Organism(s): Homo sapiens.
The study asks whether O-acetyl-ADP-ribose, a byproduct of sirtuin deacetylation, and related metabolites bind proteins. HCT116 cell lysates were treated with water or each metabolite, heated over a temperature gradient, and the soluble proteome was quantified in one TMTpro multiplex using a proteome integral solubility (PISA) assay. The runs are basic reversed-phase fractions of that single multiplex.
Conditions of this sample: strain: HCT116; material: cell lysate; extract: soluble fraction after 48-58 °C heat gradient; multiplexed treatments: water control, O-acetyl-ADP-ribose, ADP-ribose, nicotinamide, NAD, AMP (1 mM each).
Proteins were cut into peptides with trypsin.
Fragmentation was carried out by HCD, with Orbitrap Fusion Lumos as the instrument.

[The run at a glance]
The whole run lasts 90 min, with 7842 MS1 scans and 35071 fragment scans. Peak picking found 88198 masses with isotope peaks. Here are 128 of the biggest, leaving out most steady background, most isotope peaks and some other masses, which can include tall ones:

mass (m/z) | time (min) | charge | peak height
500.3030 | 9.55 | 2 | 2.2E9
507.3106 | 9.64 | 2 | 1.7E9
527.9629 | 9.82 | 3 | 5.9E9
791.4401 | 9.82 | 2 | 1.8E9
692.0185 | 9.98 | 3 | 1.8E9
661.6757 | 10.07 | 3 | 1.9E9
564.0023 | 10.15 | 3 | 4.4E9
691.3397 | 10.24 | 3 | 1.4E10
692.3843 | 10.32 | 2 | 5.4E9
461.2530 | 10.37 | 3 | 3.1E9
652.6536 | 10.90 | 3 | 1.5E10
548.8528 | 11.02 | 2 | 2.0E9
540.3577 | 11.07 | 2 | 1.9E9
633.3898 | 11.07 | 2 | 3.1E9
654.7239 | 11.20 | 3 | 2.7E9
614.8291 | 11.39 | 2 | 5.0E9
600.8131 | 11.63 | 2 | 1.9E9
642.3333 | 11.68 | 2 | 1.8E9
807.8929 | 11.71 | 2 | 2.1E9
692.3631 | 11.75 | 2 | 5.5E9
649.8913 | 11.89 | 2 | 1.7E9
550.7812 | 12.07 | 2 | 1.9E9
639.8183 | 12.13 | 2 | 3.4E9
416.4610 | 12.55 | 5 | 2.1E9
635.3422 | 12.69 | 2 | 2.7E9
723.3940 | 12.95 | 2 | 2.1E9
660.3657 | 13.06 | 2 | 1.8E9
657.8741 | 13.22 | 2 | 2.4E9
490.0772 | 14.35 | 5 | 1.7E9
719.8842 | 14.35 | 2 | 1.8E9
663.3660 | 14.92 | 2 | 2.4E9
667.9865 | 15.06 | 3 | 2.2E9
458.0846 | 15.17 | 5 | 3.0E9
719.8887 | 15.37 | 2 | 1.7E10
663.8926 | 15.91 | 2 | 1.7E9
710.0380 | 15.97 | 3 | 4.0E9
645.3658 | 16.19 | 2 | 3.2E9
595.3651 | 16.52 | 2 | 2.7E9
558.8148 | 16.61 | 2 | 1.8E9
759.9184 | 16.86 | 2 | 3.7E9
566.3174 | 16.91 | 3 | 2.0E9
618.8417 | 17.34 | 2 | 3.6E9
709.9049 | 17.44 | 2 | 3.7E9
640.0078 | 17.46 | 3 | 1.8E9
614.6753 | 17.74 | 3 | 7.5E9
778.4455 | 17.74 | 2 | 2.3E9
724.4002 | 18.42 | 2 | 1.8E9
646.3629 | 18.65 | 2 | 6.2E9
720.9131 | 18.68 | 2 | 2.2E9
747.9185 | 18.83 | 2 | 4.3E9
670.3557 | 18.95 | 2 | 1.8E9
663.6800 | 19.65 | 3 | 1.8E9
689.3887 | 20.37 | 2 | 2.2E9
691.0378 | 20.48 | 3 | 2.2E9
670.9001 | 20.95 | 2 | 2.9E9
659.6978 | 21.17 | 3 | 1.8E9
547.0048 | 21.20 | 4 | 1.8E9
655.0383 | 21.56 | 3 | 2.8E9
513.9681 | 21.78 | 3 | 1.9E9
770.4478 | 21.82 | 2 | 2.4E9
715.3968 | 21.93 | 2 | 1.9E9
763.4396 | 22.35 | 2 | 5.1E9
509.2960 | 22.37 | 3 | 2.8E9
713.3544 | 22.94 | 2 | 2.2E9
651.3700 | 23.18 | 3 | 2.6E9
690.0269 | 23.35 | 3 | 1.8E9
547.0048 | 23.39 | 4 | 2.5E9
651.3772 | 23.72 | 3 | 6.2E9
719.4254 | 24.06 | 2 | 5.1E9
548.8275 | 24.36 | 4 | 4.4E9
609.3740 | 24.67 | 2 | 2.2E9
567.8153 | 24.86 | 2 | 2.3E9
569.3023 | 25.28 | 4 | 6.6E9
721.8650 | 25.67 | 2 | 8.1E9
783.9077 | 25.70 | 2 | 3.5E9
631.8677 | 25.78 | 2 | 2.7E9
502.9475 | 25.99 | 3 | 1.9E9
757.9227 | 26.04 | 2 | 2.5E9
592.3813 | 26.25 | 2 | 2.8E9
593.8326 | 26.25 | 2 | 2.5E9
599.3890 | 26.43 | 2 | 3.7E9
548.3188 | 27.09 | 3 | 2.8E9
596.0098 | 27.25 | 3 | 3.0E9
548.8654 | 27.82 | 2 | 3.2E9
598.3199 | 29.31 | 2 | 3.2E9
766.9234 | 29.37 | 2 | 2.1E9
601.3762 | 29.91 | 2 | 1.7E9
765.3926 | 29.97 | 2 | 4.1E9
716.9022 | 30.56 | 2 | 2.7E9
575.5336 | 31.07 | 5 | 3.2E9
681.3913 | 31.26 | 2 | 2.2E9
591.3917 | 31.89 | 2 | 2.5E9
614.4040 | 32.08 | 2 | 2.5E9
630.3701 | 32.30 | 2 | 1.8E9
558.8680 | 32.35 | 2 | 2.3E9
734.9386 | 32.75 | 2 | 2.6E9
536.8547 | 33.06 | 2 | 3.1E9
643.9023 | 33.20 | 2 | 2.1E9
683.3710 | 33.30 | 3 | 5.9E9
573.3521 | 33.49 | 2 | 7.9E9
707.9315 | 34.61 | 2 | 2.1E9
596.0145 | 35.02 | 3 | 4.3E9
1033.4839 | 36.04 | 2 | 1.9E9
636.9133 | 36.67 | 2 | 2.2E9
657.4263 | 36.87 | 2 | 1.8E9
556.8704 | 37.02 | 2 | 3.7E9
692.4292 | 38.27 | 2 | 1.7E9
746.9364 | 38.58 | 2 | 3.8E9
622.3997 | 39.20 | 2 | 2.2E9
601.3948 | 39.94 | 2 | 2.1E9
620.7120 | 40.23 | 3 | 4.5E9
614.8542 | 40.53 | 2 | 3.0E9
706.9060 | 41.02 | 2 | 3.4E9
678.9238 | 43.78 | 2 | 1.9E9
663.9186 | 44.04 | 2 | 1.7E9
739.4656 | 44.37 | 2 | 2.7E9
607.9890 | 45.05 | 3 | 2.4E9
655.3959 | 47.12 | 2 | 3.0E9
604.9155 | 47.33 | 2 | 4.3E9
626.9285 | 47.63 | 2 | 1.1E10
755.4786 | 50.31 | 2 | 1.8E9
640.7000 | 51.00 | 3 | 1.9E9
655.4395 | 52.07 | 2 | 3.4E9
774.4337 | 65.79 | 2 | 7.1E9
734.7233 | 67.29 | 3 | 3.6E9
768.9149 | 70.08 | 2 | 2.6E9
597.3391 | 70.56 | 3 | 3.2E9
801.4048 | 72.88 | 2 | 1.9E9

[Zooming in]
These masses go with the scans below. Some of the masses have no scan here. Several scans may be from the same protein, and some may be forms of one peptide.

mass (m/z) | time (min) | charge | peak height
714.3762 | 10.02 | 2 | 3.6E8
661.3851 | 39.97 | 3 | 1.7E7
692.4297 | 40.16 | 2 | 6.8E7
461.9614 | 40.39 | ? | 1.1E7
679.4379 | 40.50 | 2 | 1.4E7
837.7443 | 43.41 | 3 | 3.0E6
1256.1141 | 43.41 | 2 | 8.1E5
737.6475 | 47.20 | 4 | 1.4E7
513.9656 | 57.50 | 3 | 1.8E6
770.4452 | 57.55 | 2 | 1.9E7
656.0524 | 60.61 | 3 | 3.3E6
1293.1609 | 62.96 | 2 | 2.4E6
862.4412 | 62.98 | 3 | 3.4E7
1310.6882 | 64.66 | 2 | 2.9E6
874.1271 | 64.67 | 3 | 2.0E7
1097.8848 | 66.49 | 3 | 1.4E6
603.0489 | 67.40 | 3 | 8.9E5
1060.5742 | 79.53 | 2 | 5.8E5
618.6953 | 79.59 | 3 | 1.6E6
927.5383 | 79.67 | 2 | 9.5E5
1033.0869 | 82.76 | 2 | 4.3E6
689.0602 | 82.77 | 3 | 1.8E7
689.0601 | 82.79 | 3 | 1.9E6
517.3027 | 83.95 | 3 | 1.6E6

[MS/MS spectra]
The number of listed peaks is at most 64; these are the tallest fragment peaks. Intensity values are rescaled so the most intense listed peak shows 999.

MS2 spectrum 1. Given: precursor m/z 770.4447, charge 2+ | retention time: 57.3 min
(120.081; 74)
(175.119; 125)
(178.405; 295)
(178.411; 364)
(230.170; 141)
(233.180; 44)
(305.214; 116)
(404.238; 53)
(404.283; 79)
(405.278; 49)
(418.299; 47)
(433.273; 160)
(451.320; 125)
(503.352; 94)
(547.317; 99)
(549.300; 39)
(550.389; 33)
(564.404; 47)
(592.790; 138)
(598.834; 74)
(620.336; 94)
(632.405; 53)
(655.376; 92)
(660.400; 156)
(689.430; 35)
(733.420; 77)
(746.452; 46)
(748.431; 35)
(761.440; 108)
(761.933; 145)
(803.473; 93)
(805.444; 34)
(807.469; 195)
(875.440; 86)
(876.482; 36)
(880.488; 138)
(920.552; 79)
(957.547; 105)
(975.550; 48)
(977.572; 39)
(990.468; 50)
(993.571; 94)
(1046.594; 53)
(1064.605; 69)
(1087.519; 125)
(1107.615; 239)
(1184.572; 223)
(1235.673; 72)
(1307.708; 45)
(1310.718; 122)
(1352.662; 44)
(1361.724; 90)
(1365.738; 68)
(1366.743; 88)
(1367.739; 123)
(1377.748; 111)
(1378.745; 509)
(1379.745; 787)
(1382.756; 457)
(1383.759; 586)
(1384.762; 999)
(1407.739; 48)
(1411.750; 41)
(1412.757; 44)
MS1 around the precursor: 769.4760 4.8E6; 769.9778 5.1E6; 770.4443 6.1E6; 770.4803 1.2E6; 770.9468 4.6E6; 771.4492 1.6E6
Shortlist:
#1 (+304.21)-QNLFLGSLTSR	near certain
Protein: Mitochondrial import inner membrane translocase subunit TIM50 (TIMM50, Q3ZCQ8)
Assigned peaks:
- imm. F, 120.081
- y1, 175.119
- tag ion, 305.214
- a1, 405.278
- b1, 433.273
- b2, 547.317
- y6, 620.336
- a3, 632.405
- b3, 660.400
- y7, 733.420
- p-H2O^2, 761.440
- p-NH3^2, 761.933
- b4, 807.469
- y8, 880.488
- b5, 920.552
- b6, 977.572
- y9, 993.571
- b7-H2O, 1046.594
- b7, 1064.605
- y10, 1107.615

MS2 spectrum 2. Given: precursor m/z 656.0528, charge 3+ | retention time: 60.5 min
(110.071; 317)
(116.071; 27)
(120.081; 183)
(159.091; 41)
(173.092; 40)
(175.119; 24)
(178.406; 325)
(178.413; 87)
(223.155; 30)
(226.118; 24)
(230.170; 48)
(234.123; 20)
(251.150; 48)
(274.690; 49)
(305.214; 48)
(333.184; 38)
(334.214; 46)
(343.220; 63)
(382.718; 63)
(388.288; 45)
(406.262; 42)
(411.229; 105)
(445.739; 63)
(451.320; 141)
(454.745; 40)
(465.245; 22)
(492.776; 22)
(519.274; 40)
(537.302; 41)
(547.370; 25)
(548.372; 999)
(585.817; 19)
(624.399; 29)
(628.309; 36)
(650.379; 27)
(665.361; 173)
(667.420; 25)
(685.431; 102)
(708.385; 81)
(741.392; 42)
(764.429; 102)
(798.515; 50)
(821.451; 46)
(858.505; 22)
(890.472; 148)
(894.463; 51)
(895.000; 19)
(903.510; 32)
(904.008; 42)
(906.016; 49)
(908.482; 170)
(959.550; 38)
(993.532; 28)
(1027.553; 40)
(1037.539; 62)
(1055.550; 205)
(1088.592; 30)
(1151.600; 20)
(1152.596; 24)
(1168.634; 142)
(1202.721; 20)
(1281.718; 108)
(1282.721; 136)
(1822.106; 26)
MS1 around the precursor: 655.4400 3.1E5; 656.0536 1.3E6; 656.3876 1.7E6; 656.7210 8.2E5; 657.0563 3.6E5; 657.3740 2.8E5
Shortlist:
#1 (+304.21)-TMQVGSFILHPK(+304.21)	near certain
Protein: Integrin alpha-3 (ITGA3, P26006)
Assigned peaks:
- imm. H, 110.071
- imm. F, 120.081
- internal LH-CO, 223.155
- internal LH, 251.150
- y2^2, 274.690
- tag ion, 305.214
- y3^2, 343.220
- b1, 406.262
- y1, 451.320
- b2, 537.302
- y2, 548.372
- p-NH3^3, 650.379
- b3, 665.361
- y3-H2O, 667.420
- y3, 685.431
- b4, 764.429
- y4, 798.515
- b5, 821.451
- b6-H2O, 890.472
- b6, 908.482
- a7, 1027.553
- b7-H2O, 1037.539
- b7, 1055.550
- b8-NH3, 1151.600
- b8-NH3+i, 1152.596
- b8, 1168.634
- y8, 1202.721
- b9, 1281.718
- b9+i, 1282.721

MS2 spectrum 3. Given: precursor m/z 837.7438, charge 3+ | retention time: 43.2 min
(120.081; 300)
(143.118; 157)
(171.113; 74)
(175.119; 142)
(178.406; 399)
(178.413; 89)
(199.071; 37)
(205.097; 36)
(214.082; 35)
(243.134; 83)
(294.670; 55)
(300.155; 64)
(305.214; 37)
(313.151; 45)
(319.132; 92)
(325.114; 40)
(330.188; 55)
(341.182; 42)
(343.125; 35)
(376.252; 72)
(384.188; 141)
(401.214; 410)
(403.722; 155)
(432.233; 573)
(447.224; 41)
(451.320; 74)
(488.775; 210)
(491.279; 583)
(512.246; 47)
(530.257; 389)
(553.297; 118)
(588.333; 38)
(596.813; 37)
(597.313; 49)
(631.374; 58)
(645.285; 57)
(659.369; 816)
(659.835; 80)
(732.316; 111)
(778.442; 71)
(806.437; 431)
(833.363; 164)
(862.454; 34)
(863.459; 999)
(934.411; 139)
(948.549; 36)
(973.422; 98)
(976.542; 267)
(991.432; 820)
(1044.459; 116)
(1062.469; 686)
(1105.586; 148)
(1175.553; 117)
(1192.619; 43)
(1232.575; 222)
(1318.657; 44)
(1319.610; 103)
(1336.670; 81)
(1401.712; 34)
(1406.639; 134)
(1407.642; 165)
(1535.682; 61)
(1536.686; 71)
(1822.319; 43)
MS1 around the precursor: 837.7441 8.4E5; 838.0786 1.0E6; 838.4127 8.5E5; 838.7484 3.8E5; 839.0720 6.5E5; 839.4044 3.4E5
Shortlist:
#1 (+304.21)-ADPAFGLESSGIAGTTSDEPER	near certain
Protein: SWI/SNF complex subunit SMARCC2 (SMARCC2, Q8TAQ2)
Assigned peaks:
- imm. F, 120.081
- internal GL-CO, 143.118
- internal GL, 171.113
- y1, 175.119
- internal FG, 205.097
- internal LE, 243.134
- internal GLE, 300.155
- tag ion, 305.214
- b1, 376.252
- y3-NH3, 384.188
- y3, 401.214
- internal FGLE, 447.224
- b2, 491.279
- y4-H2O, 512.246
- y4, 530.257
- b3, 588.333
- a4, 631.374
- y5, 645.285
- b4, 659.369
- y6, 732.316
- a5, 778.442
- b5, 806.437
- y7, 833.363
- b6, 863.459
- y8, 934.411
- a7, 948.549
- y9-H2O, 973.422
- b7, 976.542
- y9, 991.432
- y10-H2O, 1044.459
- y10, 1062.469
- b8, 1105.586
- y11, 1175.553
- b9, 1192.619
- y12, 1232.575
- b11-H2O, 1318.657
- y13, 1319.610
- b11, 1336.670
- y14, 1406.639
- y14+i, 1407.642
- y15, 1535.682
- y15+i, 1536.686

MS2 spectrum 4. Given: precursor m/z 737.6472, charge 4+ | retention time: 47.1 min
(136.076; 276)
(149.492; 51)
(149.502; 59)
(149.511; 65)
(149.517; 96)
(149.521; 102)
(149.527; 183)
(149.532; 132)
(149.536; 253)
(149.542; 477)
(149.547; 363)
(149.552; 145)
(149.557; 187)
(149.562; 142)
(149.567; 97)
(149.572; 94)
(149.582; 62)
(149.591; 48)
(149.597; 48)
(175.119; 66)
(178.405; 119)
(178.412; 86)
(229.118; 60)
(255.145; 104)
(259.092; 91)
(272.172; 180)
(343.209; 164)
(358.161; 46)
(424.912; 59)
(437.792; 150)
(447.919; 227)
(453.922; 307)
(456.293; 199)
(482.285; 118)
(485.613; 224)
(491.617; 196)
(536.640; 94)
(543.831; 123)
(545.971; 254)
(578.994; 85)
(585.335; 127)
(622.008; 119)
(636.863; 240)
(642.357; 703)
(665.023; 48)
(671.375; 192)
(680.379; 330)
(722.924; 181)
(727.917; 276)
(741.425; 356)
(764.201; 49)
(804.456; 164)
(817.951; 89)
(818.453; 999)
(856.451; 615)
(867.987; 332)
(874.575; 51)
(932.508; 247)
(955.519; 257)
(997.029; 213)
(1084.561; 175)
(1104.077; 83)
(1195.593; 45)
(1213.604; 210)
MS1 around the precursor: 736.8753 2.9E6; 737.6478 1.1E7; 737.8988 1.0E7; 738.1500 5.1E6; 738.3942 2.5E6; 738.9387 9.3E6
Shortlist:
#1 (+304.21)-K(+304.21)HPDADSLYVEEVDVGEIAPR	near certain
Protein: Aminoacyl tRNA synthase complex-interacting multifunctional protein 1 (AIMP1, Q12904)
Assigned peaks:
- imm. Y, 136.076
- y1, 175.119
- internal VE, 229.118
- y2-NH3, 255.145
- internal EE, 259.092
- y2, 272.172
- y3, 343.209
- internal VEE, 358.161
- b6^3, 424.912
- b2^2, 437.792
- b7^3, 453.922
- y4, 456.293
- b8^3, 491.617
- b4^2, 543.831
- b9^3, 545.971
- b10^3, 578.994
- y5, 585.335
- b11^3, 622.008
- b6^2, 636.863
- y6, 642.357
- b12^3, 665.023
- b7-H2O^2, 671.375
- b7^2, 680.379
- b8-H2O^2, 727.917
- y7, 741.425
- b9^2, 818.453
- y8, 856.451
- b10^2, 867.987
- b2, 874.575
- b11^2, 932.508
- y9, 955.519
- b12^2, 997.029
- y10, 1084.561
- b14^2, 1104.077
- y11-H2O, 1195.593
- y11, 1213.604

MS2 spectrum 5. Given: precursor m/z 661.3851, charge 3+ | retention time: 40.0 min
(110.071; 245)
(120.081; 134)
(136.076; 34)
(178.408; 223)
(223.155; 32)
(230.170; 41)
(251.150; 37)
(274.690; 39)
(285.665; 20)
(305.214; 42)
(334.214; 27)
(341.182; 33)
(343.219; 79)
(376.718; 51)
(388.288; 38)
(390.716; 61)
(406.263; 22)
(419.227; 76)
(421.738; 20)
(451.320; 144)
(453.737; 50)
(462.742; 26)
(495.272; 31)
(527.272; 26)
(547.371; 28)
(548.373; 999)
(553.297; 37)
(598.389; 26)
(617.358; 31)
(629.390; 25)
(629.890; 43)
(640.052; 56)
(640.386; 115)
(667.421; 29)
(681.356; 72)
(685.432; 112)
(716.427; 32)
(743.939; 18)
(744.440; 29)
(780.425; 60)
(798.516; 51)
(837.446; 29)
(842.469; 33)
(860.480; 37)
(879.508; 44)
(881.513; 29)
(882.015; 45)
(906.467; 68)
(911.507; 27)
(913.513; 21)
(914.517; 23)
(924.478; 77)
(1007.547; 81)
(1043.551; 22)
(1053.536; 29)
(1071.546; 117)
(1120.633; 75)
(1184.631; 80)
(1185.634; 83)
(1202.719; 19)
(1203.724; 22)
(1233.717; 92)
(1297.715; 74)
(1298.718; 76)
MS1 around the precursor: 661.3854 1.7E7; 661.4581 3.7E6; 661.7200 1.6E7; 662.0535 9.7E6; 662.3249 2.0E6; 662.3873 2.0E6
Compared with scan 2, this peptide measures about 16.00 Da heavier. The peaks in common include scan 2's b1, y1, y2, y2^2, y3, y3^2, y4 and y8. Shifted by that mass: scan 2's b2 to 553.297, b3 to 681.356, b4 to 780.425, b5 to 837.446, b6 to 924.478.
Shortlist:
#1 (+304.21)-TM(+15.99)QVGSFILHPK(+304.21)	near certain
Protein: Integrin alpha-3 (ITGA3, P26006)
Assigned peaks:
- imm. H, 110.071
- imm. F, 120.081
- internal LH-CO, 223.155
- internal LH, 251.150
- y2^2, 274.690
- tag ion, 305.214
- y3^2, 343.219
- b1, 406.263
- y1, 451.320
- y2, 548.373
- b2, 553.297
- b3-CH4SO, 617.358
- p-CH4SO^3, 640.052
- p-CH4SO^3+i, 640.386
- y3-H2O, 667.421
- b3, 681.356
- y3, 685.432
- b4-CH4SO, 716.427
- b4, 780.425
- y4, 798.516
- b5, 837.446
- b6-CH4SO, 860.480
- b6-H2O, 906.467
- b6, 924.478
- b7-CH4SO, 1007.547
- a7, 1043.551
- b7-H2O, 1053.536
- b7, 1071.546
- b8-CH4SO, 1120.633
- b8, 1184.631
- b8+i, 1185.634
- y8, 1202.719
- y8+i, 1203.724
- b9-CH4SO, 1233.717
- b9, 1297.715
- b9+i, 1298.718

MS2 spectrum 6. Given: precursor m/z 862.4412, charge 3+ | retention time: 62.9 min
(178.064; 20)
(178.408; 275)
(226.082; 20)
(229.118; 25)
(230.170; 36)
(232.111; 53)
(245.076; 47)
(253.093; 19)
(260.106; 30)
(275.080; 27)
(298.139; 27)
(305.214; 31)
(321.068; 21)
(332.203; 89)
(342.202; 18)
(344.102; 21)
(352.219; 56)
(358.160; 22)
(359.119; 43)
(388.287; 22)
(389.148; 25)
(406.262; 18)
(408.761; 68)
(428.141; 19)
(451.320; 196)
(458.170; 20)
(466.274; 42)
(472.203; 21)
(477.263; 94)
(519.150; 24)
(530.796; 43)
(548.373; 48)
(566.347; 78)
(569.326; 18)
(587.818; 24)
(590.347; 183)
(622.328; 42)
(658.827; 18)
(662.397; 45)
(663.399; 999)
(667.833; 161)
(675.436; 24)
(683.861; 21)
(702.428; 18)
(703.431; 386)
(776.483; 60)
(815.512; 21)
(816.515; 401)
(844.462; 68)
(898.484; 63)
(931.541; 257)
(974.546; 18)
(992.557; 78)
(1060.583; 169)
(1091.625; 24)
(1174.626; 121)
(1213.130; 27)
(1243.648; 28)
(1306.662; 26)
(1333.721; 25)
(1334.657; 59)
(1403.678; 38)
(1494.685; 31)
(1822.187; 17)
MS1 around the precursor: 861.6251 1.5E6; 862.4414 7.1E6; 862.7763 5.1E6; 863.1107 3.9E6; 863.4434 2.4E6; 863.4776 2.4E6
Shortlist:
#1 (+304.21)-GDILLDENC(+57.02)C(+57.02)VESLPDK(+304.21)	near certain
Protein: Switch-associated protein 70 (SWAP70, Q9UH65)
Assigned peaks:
- internal DI, 229.118
- internal C(+57.02)V-CO, 232.111
- internal DE, 245.076
- internal C(+57.02)V, 260.106
- internal NC(+57.02), 275.080
- tag ion, 305.214
- internal C(+57.02)C(+57.02), 321.068
- y3^2, 332.203
- internal DIL, 342.202
- internal LDE, 358.160
- internal DEN, 359.119
- internal C(+57.02)VE, 389.148
- y1, 451.320
- internal LDEN, 472.203
- b2, 477.263
- internal DENC(+57.02), 519.150
- y2, 566.347
- b3, 590.347
- y3, 663.399
- a4, 675.436
- b4, 703.431
- y4, 776.483
- b5, 816.515
- b6, 931.541
- y6-H2O, 974.546
- y6, 992.557
- b7, 1060.583
- y7, 1091.625
- b8, 1174.626
- a9, 1306.662
- b9, 1334.657
- b10, 1494.685

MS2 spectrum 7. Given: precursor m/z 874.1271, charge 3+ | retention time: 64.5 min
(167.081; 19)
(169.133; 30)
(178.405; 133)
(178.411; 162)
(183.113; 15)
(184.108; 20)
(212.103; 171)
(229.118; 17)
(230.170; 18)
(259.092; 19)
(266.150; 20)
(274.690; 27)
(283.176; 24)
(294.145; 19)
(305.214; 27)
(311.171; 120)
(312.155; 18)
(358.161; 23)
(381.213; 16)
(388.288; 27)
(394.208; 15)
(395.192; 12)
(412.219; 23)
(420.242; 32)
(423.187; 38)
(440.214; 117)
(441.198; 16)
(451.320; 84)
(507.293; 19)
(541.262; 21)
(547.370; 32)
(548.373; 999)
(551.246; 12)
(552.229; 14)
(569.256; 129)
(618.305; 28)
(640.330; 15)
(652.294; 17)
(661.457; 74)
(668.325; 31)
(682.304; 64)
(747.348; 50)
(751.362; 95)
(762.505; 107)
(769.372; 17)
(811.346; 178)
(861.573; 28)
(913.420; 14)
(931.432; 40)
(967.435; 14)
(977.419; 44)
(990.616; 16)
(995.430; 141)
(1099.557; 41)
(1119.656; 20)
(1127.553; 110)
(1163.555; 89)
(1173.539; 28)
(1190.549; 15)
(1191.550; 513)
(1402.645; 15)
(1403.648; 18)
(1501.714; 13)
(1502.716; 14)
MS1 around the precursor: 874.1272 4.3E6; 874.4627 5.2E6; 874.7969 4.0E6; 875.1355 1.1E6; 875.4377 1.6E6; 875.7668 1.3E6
Shortlist:
#1 (+304.21)-DM(+15.99)DEPSPVPNVEEVTLPK(+304.21)	near certain
Protein: SWI/SNF complex subunit SMARCC2 (SMARCC2, Q8TAQ2)
Assigned peaks:
- internal PN-CO, 184.108
- internal PN, 212.103
- internal VE, 229.118
- internal EE, 259.092
- y2^2, 274.690
- tag ion, 305.214
- internal VPN, 311.171
- internal VEE, 358.161
- internal PSPV, 381.213
- b1, 420.242
- internal PNVE, 440.214
- y1, 451.320
- internal PVPNV, 507.293
- y2, 548.373
- internal PNVEE, 569.256
- b3-CH4SO, 618.305
- y3, 661.457
- internal PNVEEV, 668.325
- b3, 682.304
- b4-CH4SO, 747.348
- y4, 762.505
- b4, 811.346
- y5, 861.573
- b6-CH4SO, 931.432
- a6, 967.435
- b6-H2O, 977.419
- y6, 990.616
- b6, 995.430
- y7, 1119.656
- b8-CH4SO, 1127.553
- a8, 1163.555
- b8-H2O, 1173.539
- b8, 1191.550
- b10, 1402.645
- b10+i, 1403.648
- b11, 1501.714
- b11+i, 1502.716

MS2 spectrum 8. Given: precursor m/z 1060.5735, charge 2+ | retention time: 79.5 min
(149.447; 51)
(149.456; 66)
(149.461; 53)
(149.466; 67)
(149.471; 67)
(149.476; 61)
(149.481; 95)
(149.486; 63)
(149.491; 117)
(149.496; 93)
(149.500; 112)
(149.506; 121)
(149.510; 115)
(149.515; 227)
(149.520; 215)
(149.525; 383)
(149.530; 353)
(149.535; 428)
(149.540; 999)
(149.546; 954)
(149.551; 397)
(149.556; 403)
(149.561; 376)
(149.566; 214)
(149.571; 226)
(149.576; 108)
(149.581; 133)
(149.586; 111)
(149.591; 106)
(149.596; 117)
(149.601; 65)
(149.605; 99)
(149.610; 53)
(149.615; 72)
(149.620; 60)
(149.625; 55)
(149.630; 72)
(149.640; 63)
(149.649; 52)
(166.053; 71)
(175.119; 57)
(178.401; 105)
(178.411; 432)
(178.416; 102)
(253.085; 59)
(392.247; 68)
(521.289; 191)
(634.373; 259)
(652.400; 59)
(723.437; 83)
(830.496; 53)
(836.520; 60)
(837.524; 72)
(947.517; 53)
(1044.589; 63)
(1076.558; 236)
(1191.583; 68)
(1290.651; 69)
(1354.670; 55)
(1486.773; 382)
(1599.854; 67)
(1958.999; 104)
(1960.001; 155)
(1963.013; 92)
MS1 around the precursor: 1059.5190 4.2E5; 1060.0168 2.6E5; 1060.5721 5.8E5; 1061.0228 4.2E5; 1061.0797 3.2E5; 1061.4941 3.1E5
Shortlist:
#1 (+304.21)-SELPVVDETTTLLNER	near certain
Protein: Metal transporter CNNM4 (CNNM4, Q6P4Q7)
Assigned peaks:
- y1, 175.119
- b1, 392.247
- b2, 521.289
- b3, 634.373
- b5, 830.496
- y8, 947.517
- b7, 1044.589
- y9, 1076.558
- y10, 1191.583
- y11, 1290.651
- y13, 1486.773
- y14, 1599.854

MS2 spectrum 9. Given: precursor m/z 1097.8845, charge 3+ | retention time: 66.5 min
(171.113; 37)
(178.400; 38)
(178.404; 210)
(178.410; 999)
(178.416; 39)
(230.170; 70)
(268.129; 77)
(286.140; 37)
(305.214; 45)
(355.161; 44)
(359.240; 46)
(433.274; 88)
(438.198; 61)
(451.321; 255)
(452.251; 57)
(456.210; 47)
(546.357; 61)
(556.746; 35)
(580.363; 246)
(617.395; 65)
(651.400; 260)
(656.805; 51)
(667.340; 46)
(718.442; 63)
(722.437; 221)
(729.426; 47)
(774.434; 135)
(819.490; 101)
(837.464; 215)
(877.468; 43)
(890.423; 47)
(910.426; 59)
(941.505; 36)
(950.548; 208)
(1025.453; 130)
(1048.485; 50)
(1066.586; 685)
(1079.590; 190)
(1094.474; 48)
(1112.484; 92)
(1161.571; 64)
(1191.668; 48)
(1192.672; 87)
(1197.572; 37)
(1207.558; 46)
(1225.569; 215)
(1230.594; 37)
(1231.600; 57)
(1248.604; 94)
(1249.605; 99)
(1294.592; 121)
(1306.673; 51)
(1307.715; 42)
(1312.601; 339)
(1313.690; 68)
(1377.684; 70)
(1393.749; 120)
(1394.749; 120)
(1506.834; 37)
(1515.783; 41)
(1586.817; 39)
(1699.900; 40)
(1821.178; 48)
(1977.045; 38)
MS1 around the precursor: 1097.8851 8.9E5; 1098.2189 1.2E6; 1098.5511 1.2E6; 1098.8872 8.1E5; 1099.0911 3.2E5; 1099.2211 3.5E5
Shortlist:
#1 (+304.21)-M(+15.99)TNNEDSLSPTSSTLSNLELDAAEK(+304.21)	near certain
Protein: Myocardin-related transcription factor B (MRTFB, Q9ULH7)
Assigned peaks:
- internal SPT-H2O, 268.129
- internal SPT, 286.140
- tag ion, 305.214
- y1, 451.321
- b1, 452.251
- y2, 580.363
- y3, 651.400
- b3, 667.340
- y4, 722.437
- y5, 837.464
- b5, 910.426
- y6, 950.548
- b6, 1025.453
- b7-CH4SO, 1048.485
- y7, 1079.590
- b7-H2O, 1094.474
- b7, 1112.484
- b8-CH4SO, 1161.571
- y8, 1192.672
- a8, 1197.572
- b8-H2O, 1207.558
- b8, 1225.569
- b9-CH4SO, 1248.604
- b9-CH4SO+i, 1249.605
- b9-H2O, 1294.592
- b9, 1312.601
- y10, 1393.749
- y10+i, 1394.749
- y11, 1506.834

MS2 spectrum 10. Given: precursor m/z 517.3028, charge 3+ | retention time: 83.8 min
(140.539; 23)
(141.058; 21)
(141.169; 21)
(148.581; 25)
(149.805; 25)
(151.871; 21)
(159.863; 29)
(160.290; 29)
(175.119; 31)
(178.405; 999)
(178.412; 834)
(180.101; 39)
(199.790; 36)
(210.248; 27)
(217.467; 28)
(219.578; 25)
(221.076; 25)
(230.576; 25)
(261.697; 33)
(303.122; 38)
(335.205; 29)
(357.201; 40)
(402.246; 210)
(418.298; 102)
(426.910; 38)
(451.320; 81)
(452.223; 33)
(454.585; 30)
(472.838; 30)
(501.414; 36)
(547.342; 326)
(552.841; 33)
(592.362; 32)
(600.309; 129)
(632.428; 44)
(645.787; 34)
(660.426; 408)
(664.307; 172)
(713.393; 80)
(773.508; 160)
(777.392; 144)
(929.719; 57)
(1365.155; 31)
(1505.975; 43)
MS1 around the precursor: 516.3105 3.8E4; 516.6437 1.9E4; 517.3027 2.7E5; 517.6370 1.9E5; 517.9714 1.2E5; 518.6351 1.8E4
Shortlist:
#1 (+304.21)-LELLLM(+15.99)DNLR	very likely
Protein: Integrin alpha-3 (ITGA3, P26006)
Assigned peaks:
- y1, 175.119
- y3, 402.246
- b1, 418.298
- b2, 547.342
- y5-CH4SO, 600.309
- a3, 632.428
- b3, 660.426
- y5, 664.307
- y6-CH4SO, 713.393
- b4, 773.508
- y6, 777.392

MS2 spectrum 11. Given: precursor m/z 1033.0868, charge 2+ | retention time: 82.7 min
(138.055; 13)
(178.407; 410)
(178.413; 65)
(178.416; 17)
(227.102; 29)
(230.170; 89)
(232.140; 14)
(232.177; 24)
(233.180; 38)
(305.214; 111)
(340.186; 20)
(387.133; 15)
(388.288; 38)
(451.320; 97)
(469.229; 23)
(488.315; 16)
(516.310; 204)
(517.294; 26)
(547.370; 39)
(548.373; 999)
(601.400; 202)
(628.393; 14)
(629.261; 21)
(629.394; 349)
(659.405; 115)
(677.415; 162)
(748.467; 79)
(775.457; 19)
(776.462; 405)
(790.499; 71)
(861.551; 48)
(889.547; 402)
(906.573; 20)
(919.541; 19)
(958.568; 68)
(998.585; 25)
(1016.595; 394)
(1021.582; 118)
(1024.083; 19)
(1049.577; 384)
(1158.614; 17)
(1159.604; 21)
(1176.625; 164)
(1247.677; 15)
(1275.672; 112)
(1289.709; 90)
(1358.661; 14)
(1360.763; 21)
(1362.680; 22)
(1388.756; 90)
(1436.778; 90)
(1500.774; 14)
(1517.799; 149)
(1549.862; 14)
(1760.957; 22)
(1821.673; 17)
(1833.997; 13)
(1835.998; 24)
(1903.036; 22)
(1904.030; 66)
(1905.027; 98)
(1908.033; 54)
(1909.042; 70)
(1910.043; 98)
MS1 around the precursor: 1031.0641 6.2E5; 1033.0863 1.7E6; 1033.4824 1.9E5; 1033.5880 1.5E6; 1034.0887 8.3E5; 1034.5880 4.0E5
Shortlist:
#1 (+304.21)-PNIFLC(+57.02)PEIEPK(+304.21)	near certain
Protein: SWI/SNF complex subunit SMARCC2 (SMARCC2, Q8TAQ2)
Assigned peaks:
- internal PE, 227.102
- tag ion, 305.214
- internal PEI, 340.186
- internal C(+57.02)PE, 387.133
- y1, 451.320
- internal PEIE, 469.229
- a2, 488.315
- b2, 516.310
- y2, 548.373
- a3, 601.400
- b3, 629.394
- y3-H2O, 659.405
- y3, 677.415
- a4, 748.467
- b4, 776.462
- y4, 790.499
- a5, 861.551
- b5, 889.547
- y5, 919.541
- y6-H2O, 998.585
- y6, 1016.595
- a6, 1021.582
- p-H2O^2, 1024.083
- b6, 1049.577
- y7-H2O, 1158.614
- y7-NH3, 1159.604
- y7, 1176.625
- a8, 1247.677
- b8, 1275.672
- y8, 1289.709
- a9, 1360.763
- b9, 1388.756
- y9, 1436.778
- b10-NH3, 1500.774
- b10, 1517.799
- y10, 1549.862

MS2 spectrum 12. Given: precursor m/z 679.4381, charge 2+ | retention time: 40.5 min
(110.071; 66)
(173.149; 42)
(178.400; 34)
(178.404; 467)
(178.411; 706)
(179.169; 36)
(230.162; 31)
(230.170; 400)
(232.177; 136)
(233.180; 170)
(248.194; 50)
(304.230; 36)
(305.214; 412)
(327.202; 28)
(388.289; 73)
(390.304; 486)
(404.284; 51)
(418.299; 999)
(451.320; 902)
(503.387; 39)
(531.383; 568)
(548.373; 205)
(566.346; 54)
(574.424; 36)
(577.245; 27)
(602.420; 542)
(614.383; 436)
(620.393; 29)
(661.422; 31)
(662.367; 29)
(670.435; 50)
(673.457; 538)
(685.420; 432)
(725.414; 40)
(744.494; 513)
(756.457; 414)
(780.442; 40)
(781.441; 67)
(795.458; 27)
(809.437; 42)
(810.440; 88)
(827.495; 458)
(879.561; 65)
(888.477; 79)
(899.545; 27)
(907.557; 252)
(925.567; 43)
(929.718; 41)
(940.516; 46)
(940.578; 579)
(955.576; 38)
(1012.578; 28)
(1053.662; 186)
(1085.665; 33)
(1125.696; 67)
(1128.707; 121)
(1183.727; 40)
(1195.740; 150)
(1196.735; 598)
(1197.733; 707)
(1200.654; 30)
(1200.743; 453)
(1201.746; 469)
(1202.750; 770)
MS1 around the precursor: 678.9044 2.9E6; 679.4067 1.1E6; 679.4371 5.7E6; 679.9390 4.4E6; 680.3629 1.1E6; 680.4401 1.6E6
Shortlist:
#1 (+304.21)-ILAAAYK(+304.21)	near certain
Protein: SWI/SNF complex subunit SMARCC2 (SMARCC2, Q8TAQ2)
Assigned peaks:
- tag ion, 305.214
- internal LAAA, 327.202
- a1, 390.304
- b1, 418.299
- y1, 451.320
- a2, 503.387
- b2, 531.383
- a3, 574.424
- b3, 602.420
- y2, 614.383
- p-H2O^2, 670.435
- b4, 673.457
- y3, 685.420
- b5, 744.494
- y4, 756.457
- y5, 827.495
- a6, 879.561
- b6, 907.557
- y6, 940.578

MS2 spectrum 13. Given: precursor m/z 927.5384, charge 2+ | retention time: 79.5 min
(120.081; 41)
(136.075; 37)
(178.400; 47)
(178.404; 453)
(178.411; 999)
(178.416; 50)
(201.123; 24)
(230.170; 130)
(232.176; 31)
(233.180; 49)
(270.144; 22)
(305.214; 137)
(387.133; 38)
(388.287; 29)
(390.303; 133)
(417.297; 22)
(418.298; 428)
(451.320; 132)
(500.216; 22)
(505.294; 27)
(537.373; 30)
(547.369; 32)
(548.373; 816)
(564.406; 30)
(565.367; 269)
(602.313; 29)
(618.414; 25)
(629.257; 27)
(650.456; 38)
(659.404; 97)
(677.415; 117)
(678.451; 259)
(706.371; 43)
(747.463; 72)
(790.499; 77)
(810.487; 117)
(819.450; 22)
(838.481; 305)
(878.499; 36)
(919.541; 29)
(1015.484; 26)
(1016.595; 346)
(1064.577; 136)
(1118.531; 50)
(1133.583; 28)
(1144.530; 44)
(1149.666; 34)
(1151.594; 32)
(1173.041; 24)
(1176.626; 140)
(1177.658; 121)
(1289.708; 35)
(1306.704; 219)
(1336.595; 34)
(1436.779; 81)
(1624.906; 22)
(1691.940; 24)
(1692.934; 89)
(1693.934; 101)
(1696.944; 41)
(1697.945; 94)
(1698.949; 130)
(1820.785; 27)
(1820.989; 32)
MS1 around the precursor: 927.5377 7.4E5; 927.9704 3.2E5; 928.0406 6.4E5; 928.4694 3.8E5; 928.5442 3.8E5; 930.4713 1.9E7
Relative to scan 11, this peptide measures about 211.10 Da lighter. The peaks in common include scan 11's y2, y3, y4, y5, y6, y7, y8 and y9. Moved by the same mass: scan 11's b3 to 418.298 (b1 here), b4 to 565.367 (b2 here), b5 to 678.451 (b3 here), b6 to 838.481 (b4 here), b8 to 1064.577 (b6 here).
Shortlist:
#1 (+304.21)-IFLC(+57.02)PEIEPK(+304.21)	near certain
Protein: SWI/SNF complex subunit SMARCC2 (SMARCC2, Q8TAQ2)
Assigned peaks:
- imm. F, 120.081
- tag ion, 305.214
- internal C(+57.02)PE, 387.133
- a1, 390.303
- b1, 418.298
- y1, 451.320
- internal LC(+57.02)PE, 500.216
- a2, 537.373
- y2, 548.373
- b2, 565.367
- a3, 650.456
- y3-H2O, 659.404
- y3, 677.415
- b3, 678.451
- y4, 790.499
- a4, 810.487
- b4, 838.481
- y5, 919.541
- y6, 1016.595
- b6, 1064.577
- a7, 1149.666
- y7, 1176.626
- b7, 1177.658
- y8, 1289.708
- b8, 1306.704
- y9, 1436.779

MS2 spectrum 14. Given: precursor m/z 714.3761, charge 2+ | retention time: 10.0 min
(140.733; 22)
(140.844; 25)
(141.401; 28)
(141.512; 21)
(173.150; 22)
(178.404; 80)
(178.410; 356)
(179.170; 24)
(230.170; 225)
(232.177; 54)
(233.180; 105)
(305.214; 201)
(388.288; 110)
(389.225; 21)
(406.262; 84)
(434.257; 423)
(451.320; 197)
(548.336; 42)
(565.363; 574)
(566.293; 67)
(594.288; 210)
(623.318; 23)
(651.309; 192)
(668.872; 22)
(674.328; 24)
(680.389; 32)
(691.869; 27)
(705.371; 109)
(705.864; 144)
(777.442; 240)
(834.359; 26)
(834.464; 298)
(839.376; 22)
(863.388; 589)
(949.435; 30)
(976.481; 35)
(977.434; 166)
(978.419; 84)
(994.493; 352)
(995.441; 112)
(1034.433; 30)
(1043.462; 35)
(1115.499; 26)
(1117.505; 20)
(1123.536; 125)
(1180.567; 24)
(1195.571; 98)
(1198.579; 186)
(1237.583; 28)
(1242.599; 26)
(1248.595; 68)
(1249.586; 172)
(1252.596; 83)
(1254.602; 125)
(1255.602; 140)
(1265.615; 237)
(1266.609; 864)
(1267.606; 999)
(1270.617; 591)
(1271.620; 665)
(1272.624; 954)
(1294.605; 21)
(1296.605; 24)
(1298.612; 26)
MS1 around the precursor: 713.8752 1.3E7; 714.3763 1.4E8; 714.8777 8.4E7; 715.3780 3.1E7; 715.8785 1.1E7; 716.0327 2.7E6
Shortlist:
#1 (+304.21)-EC(+57.02)GPDNK(+304.21)	near certain
Protein: Integrin alpha-3 (ITGA3, P26006)
Assigned peaks:
- tag ion, 305.214
- y4^2, 389.225
- a1, 406.262
- b1, 434.257
- y1, 451.320
- y2-NH3, 548.336
- y2, 565.363
- a2, 566.293
- b2, 594.288
- a3, 623.318
- b3, 651.309
- y3, 680.389
- p-H2O^2, 705.371
- p-NH3^2, 705.864
- y4, 777.442
- y5, 834.464
- b5, 863.388
- a6, 949.435
- y6-H2O, 976.481
- b6, 977.434
- y6, 994.493

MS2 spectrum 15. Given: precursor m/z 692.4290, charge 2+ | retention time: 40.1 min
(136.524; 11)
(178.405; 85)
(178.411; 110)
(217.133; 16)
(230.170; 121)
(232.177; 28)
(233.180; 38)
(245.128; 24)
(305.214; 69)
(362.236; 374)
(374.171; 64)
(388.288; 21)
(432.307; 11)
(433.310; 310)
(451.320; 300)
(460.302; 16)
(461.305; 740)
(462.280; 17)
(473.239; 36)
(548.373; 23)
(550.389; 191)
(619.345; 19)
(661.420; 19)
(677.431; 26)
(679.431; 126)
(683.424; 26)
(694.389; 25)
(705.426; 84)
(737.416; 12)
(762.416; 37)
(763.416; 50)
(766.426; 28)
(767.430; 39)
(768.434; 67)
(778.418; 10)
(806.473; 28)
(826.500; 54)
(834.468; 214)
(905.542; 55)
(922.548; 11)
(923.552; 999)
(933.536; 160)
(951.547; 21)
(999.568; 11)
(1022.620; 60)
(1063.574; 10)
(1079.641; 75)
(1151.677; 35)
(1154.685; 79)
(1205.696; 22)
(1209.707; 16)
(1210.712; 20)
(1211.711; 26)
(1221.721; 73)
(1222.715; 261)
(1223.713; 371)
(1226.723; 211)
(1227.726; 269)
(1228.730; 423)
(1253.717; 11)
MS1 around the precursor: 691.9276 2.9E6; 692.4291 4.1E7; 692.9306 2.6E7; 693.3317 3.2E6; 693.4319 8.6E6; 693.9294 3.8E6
Shortlist:
#1 (+304.21)-GVPFEVK(+304.21)	near certain
Protein: Aminoacyl tRNA synthase complex-interacting multifunctional protein 1 (AIMP1, Q12904)
Assigned peaks:
- internal PF-CO, 217.133
- internal PF, 245.128
- tag ion, 305.214
- b1, 362.236
- internal PFE, 374.171
- a2, 433.310
- y1, 451.320
- b2, 461.305
- y5^2, 462.280
- internal VPFE, 473.239
- y2, 550.389
- y3-H2O, 661.420
- a4, 677.431
- y3, 679.431
- p-H2O^2, 683.424
- b4, 705.426
- a5, 806.473
- y4, 826.500
- b5, 834.468
- y5-H2O, 905.542
- y5, 923.552
- b6, 933.536
- y6, 1022.620

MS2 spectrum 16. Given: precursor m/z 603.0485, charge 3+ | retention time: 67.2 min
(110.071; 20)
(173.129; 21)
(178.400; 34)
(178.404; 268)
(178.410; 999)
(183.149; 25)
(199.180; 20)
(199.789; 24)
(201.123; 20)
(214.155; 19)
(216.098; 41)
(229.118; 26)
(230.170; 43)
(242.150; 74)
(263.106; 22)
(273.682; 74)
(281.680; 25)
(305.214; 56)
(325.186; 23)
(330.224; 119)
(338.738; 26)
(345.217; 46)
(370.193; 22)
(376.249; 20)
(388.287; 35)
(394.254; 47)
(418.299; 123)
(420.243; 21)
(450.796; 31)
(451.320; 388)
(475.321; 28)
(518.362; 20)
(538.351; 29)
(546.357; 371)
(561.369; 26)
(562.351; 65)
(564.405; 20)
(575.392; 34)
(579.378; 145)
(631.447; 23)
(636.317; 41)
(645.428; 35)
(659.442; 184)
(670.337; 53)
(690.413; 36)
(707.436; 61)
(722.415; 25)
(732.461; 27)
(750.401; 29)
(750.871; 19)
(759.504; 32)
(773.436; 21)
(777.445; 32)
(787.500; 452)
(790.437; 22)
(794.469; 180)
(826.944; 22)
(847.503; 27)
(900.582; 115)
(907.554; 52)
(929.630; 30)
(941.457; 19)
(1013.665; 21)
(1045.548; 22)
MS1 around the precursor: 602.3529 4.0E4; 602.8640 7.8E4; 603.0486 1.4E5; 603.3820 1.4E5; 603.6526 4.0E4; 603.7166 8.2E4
Shortlist:
#1 (+304.21)-LQLQILSQQK(+304.21)	near certain
Protein: Myocardin-related transcription factor B (MRTFB, Q9ULH7)
Assigned peaks:
- internal LS-CO, 173.129
- internal LS, 201.123
- internal QL-CO, 214.155
- internal SQ, 216.098
- internal QL, 242.150
- y2-NH3^2, 281.680
- tag ion, 305.214
- b1, 418.299
- y1, 451.320
- a2, 518.362
- b2, 546.357
- y2-H2O, 561.369
- y2-NH3, 562.351
- y2, 579.378
- a3, 631.447
- b3, 659.442
- y3-NH3, 690.413
- y3, 707.436
- a4, 759.504
- y4-NH3, 777.445
- b4, 787.500
- y4, 794.469
- b5, 900.582
- y5, 907.554
- b6, 1013.665

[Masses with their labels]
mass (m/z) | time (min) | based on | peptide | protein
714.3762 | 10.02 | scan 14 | (+304.21)-EC(+57.02)GPDNK(+304.21) | ITGA3
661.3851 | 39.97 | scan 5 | (+304.21)-TM(+15.99)QVGSFILHPK(+304.21) | ITGA3
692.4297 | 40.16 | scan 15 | (+304.21)-GVPFEVK(+304.21) | AIMP1
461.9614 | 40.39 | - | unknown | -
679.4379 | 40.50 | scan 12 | (+304.21)-ILAAAYK(+304.21) | SMARCC2
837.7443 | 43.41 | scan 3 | (+304.21)-ADPAFGLESSGIAGTTSDEPER | SMARCC2
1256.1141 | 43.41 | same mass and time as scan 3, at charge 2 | (+304.21)-ADPAFGLESSGIAGTTSDEPER | SMARCC2
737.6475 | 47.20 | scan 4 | (+304.21)-K(+304.21)HPDADSLYVEEVDVGEIAPR | AIMP1
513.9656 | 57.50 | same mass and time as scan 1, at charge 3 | (+304.21)-QNLFLGSLTSR | TIMM50
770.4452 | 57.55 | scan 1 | (+304.21)-QNLFLGSLTSR | TIMM50
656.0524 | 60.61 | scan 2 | (+304.21)-TMQVGSFILHPK(+304.21) | ITGA3
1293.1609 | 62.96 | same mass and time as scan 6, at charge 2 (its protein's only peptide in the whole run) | (+304.21)-GDILLDENC(+57.02)C(+57.02)VESLPDK(+304.21) | SWAP70 (rests on one peptide)
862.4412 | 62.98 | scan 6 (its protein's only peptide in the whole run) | (+304.21)-GDILLDENC(+57.02)C(+57.02)VESLPDK(+304.21) | SWAP70 (rests on one peptide)
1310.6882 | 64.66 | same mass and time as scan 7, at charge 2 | (+304.21)-DM(+15.99)DEPSPVPNVEEVTLPK(+304.21) | SMARCC2
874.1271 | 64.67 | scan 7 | (+304.21)-DM(+15.99)DEPSPVPNVEEVTLPK(+304.21) | SMARCC2
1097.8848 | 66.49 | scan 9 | (+304.21)-M(+15.99)TNNEDSLSPTSSTLSNLELDAAEK(+304.21) | MRTFB
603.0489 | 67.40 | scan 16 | (+304.21)-LQLQILSQQK(+304.21) | MRTFB
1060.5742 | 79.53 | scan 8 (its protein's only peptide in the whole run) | (+304.21)-SELPVVDETTTLLNER | CNNM4 (rests on one peptide)
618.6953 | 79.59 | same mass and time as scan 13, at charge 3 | (+304.21)-IFLC(+57.02)PEIEPK(+304.21) | SMARCC2
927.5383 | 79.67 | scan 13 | (+304.21)-IFLC(+57.02)PEIEPK(+304.21) | SMARCC2
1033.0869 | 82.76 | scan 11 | (+304.21)-PNIFLC(+57.02)PEIEPK(+304.21) | SMARCC2
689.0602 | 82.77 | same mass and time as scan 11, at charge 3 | (+304.21)-PNIFLC(+57.02)PEIEPK(+304.21) | SMARCC2
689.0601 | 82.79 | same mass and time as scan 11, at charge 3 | (+304.21)-PNIFLC(+57.02)PEIEPK(+304.21) | SMARCC2
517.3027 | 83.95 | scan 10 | (+304.21)-LELLLM(+15.99)DNLR | ITGA3

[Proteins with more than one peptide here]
- Scans 2, 5, 10 and 14: 3 peptides of Integrin alpha-3 (ITGA3, P26006). These scans cover residues 253-264, 553-562 and 614-620 of its 1051 residues.
- Scans 3, 7, 11, 12 and 13: 5 peptides of SWI/SNF complex subunit SMARCC2 (SMARCC2, Q8TAQ2). These scans cover residues 93-99, 140-151, 342-359 and 729-750 of its 1214 residues.
- Scans 4 and 15: 2 peptides of Aminoacyl tRNA synthase complex-interacting multifunctional protein 1 (AIMP1, Q12904). These scans cover residues 167-187 and 290-296 of its 312 residues.
- Scans 9 and 16: 2 peptides of Myocardin-related transcription factor B (MRTFB, Q9ULH7). These scans cover residues 326-335 and 535-559 of its 1088 residues.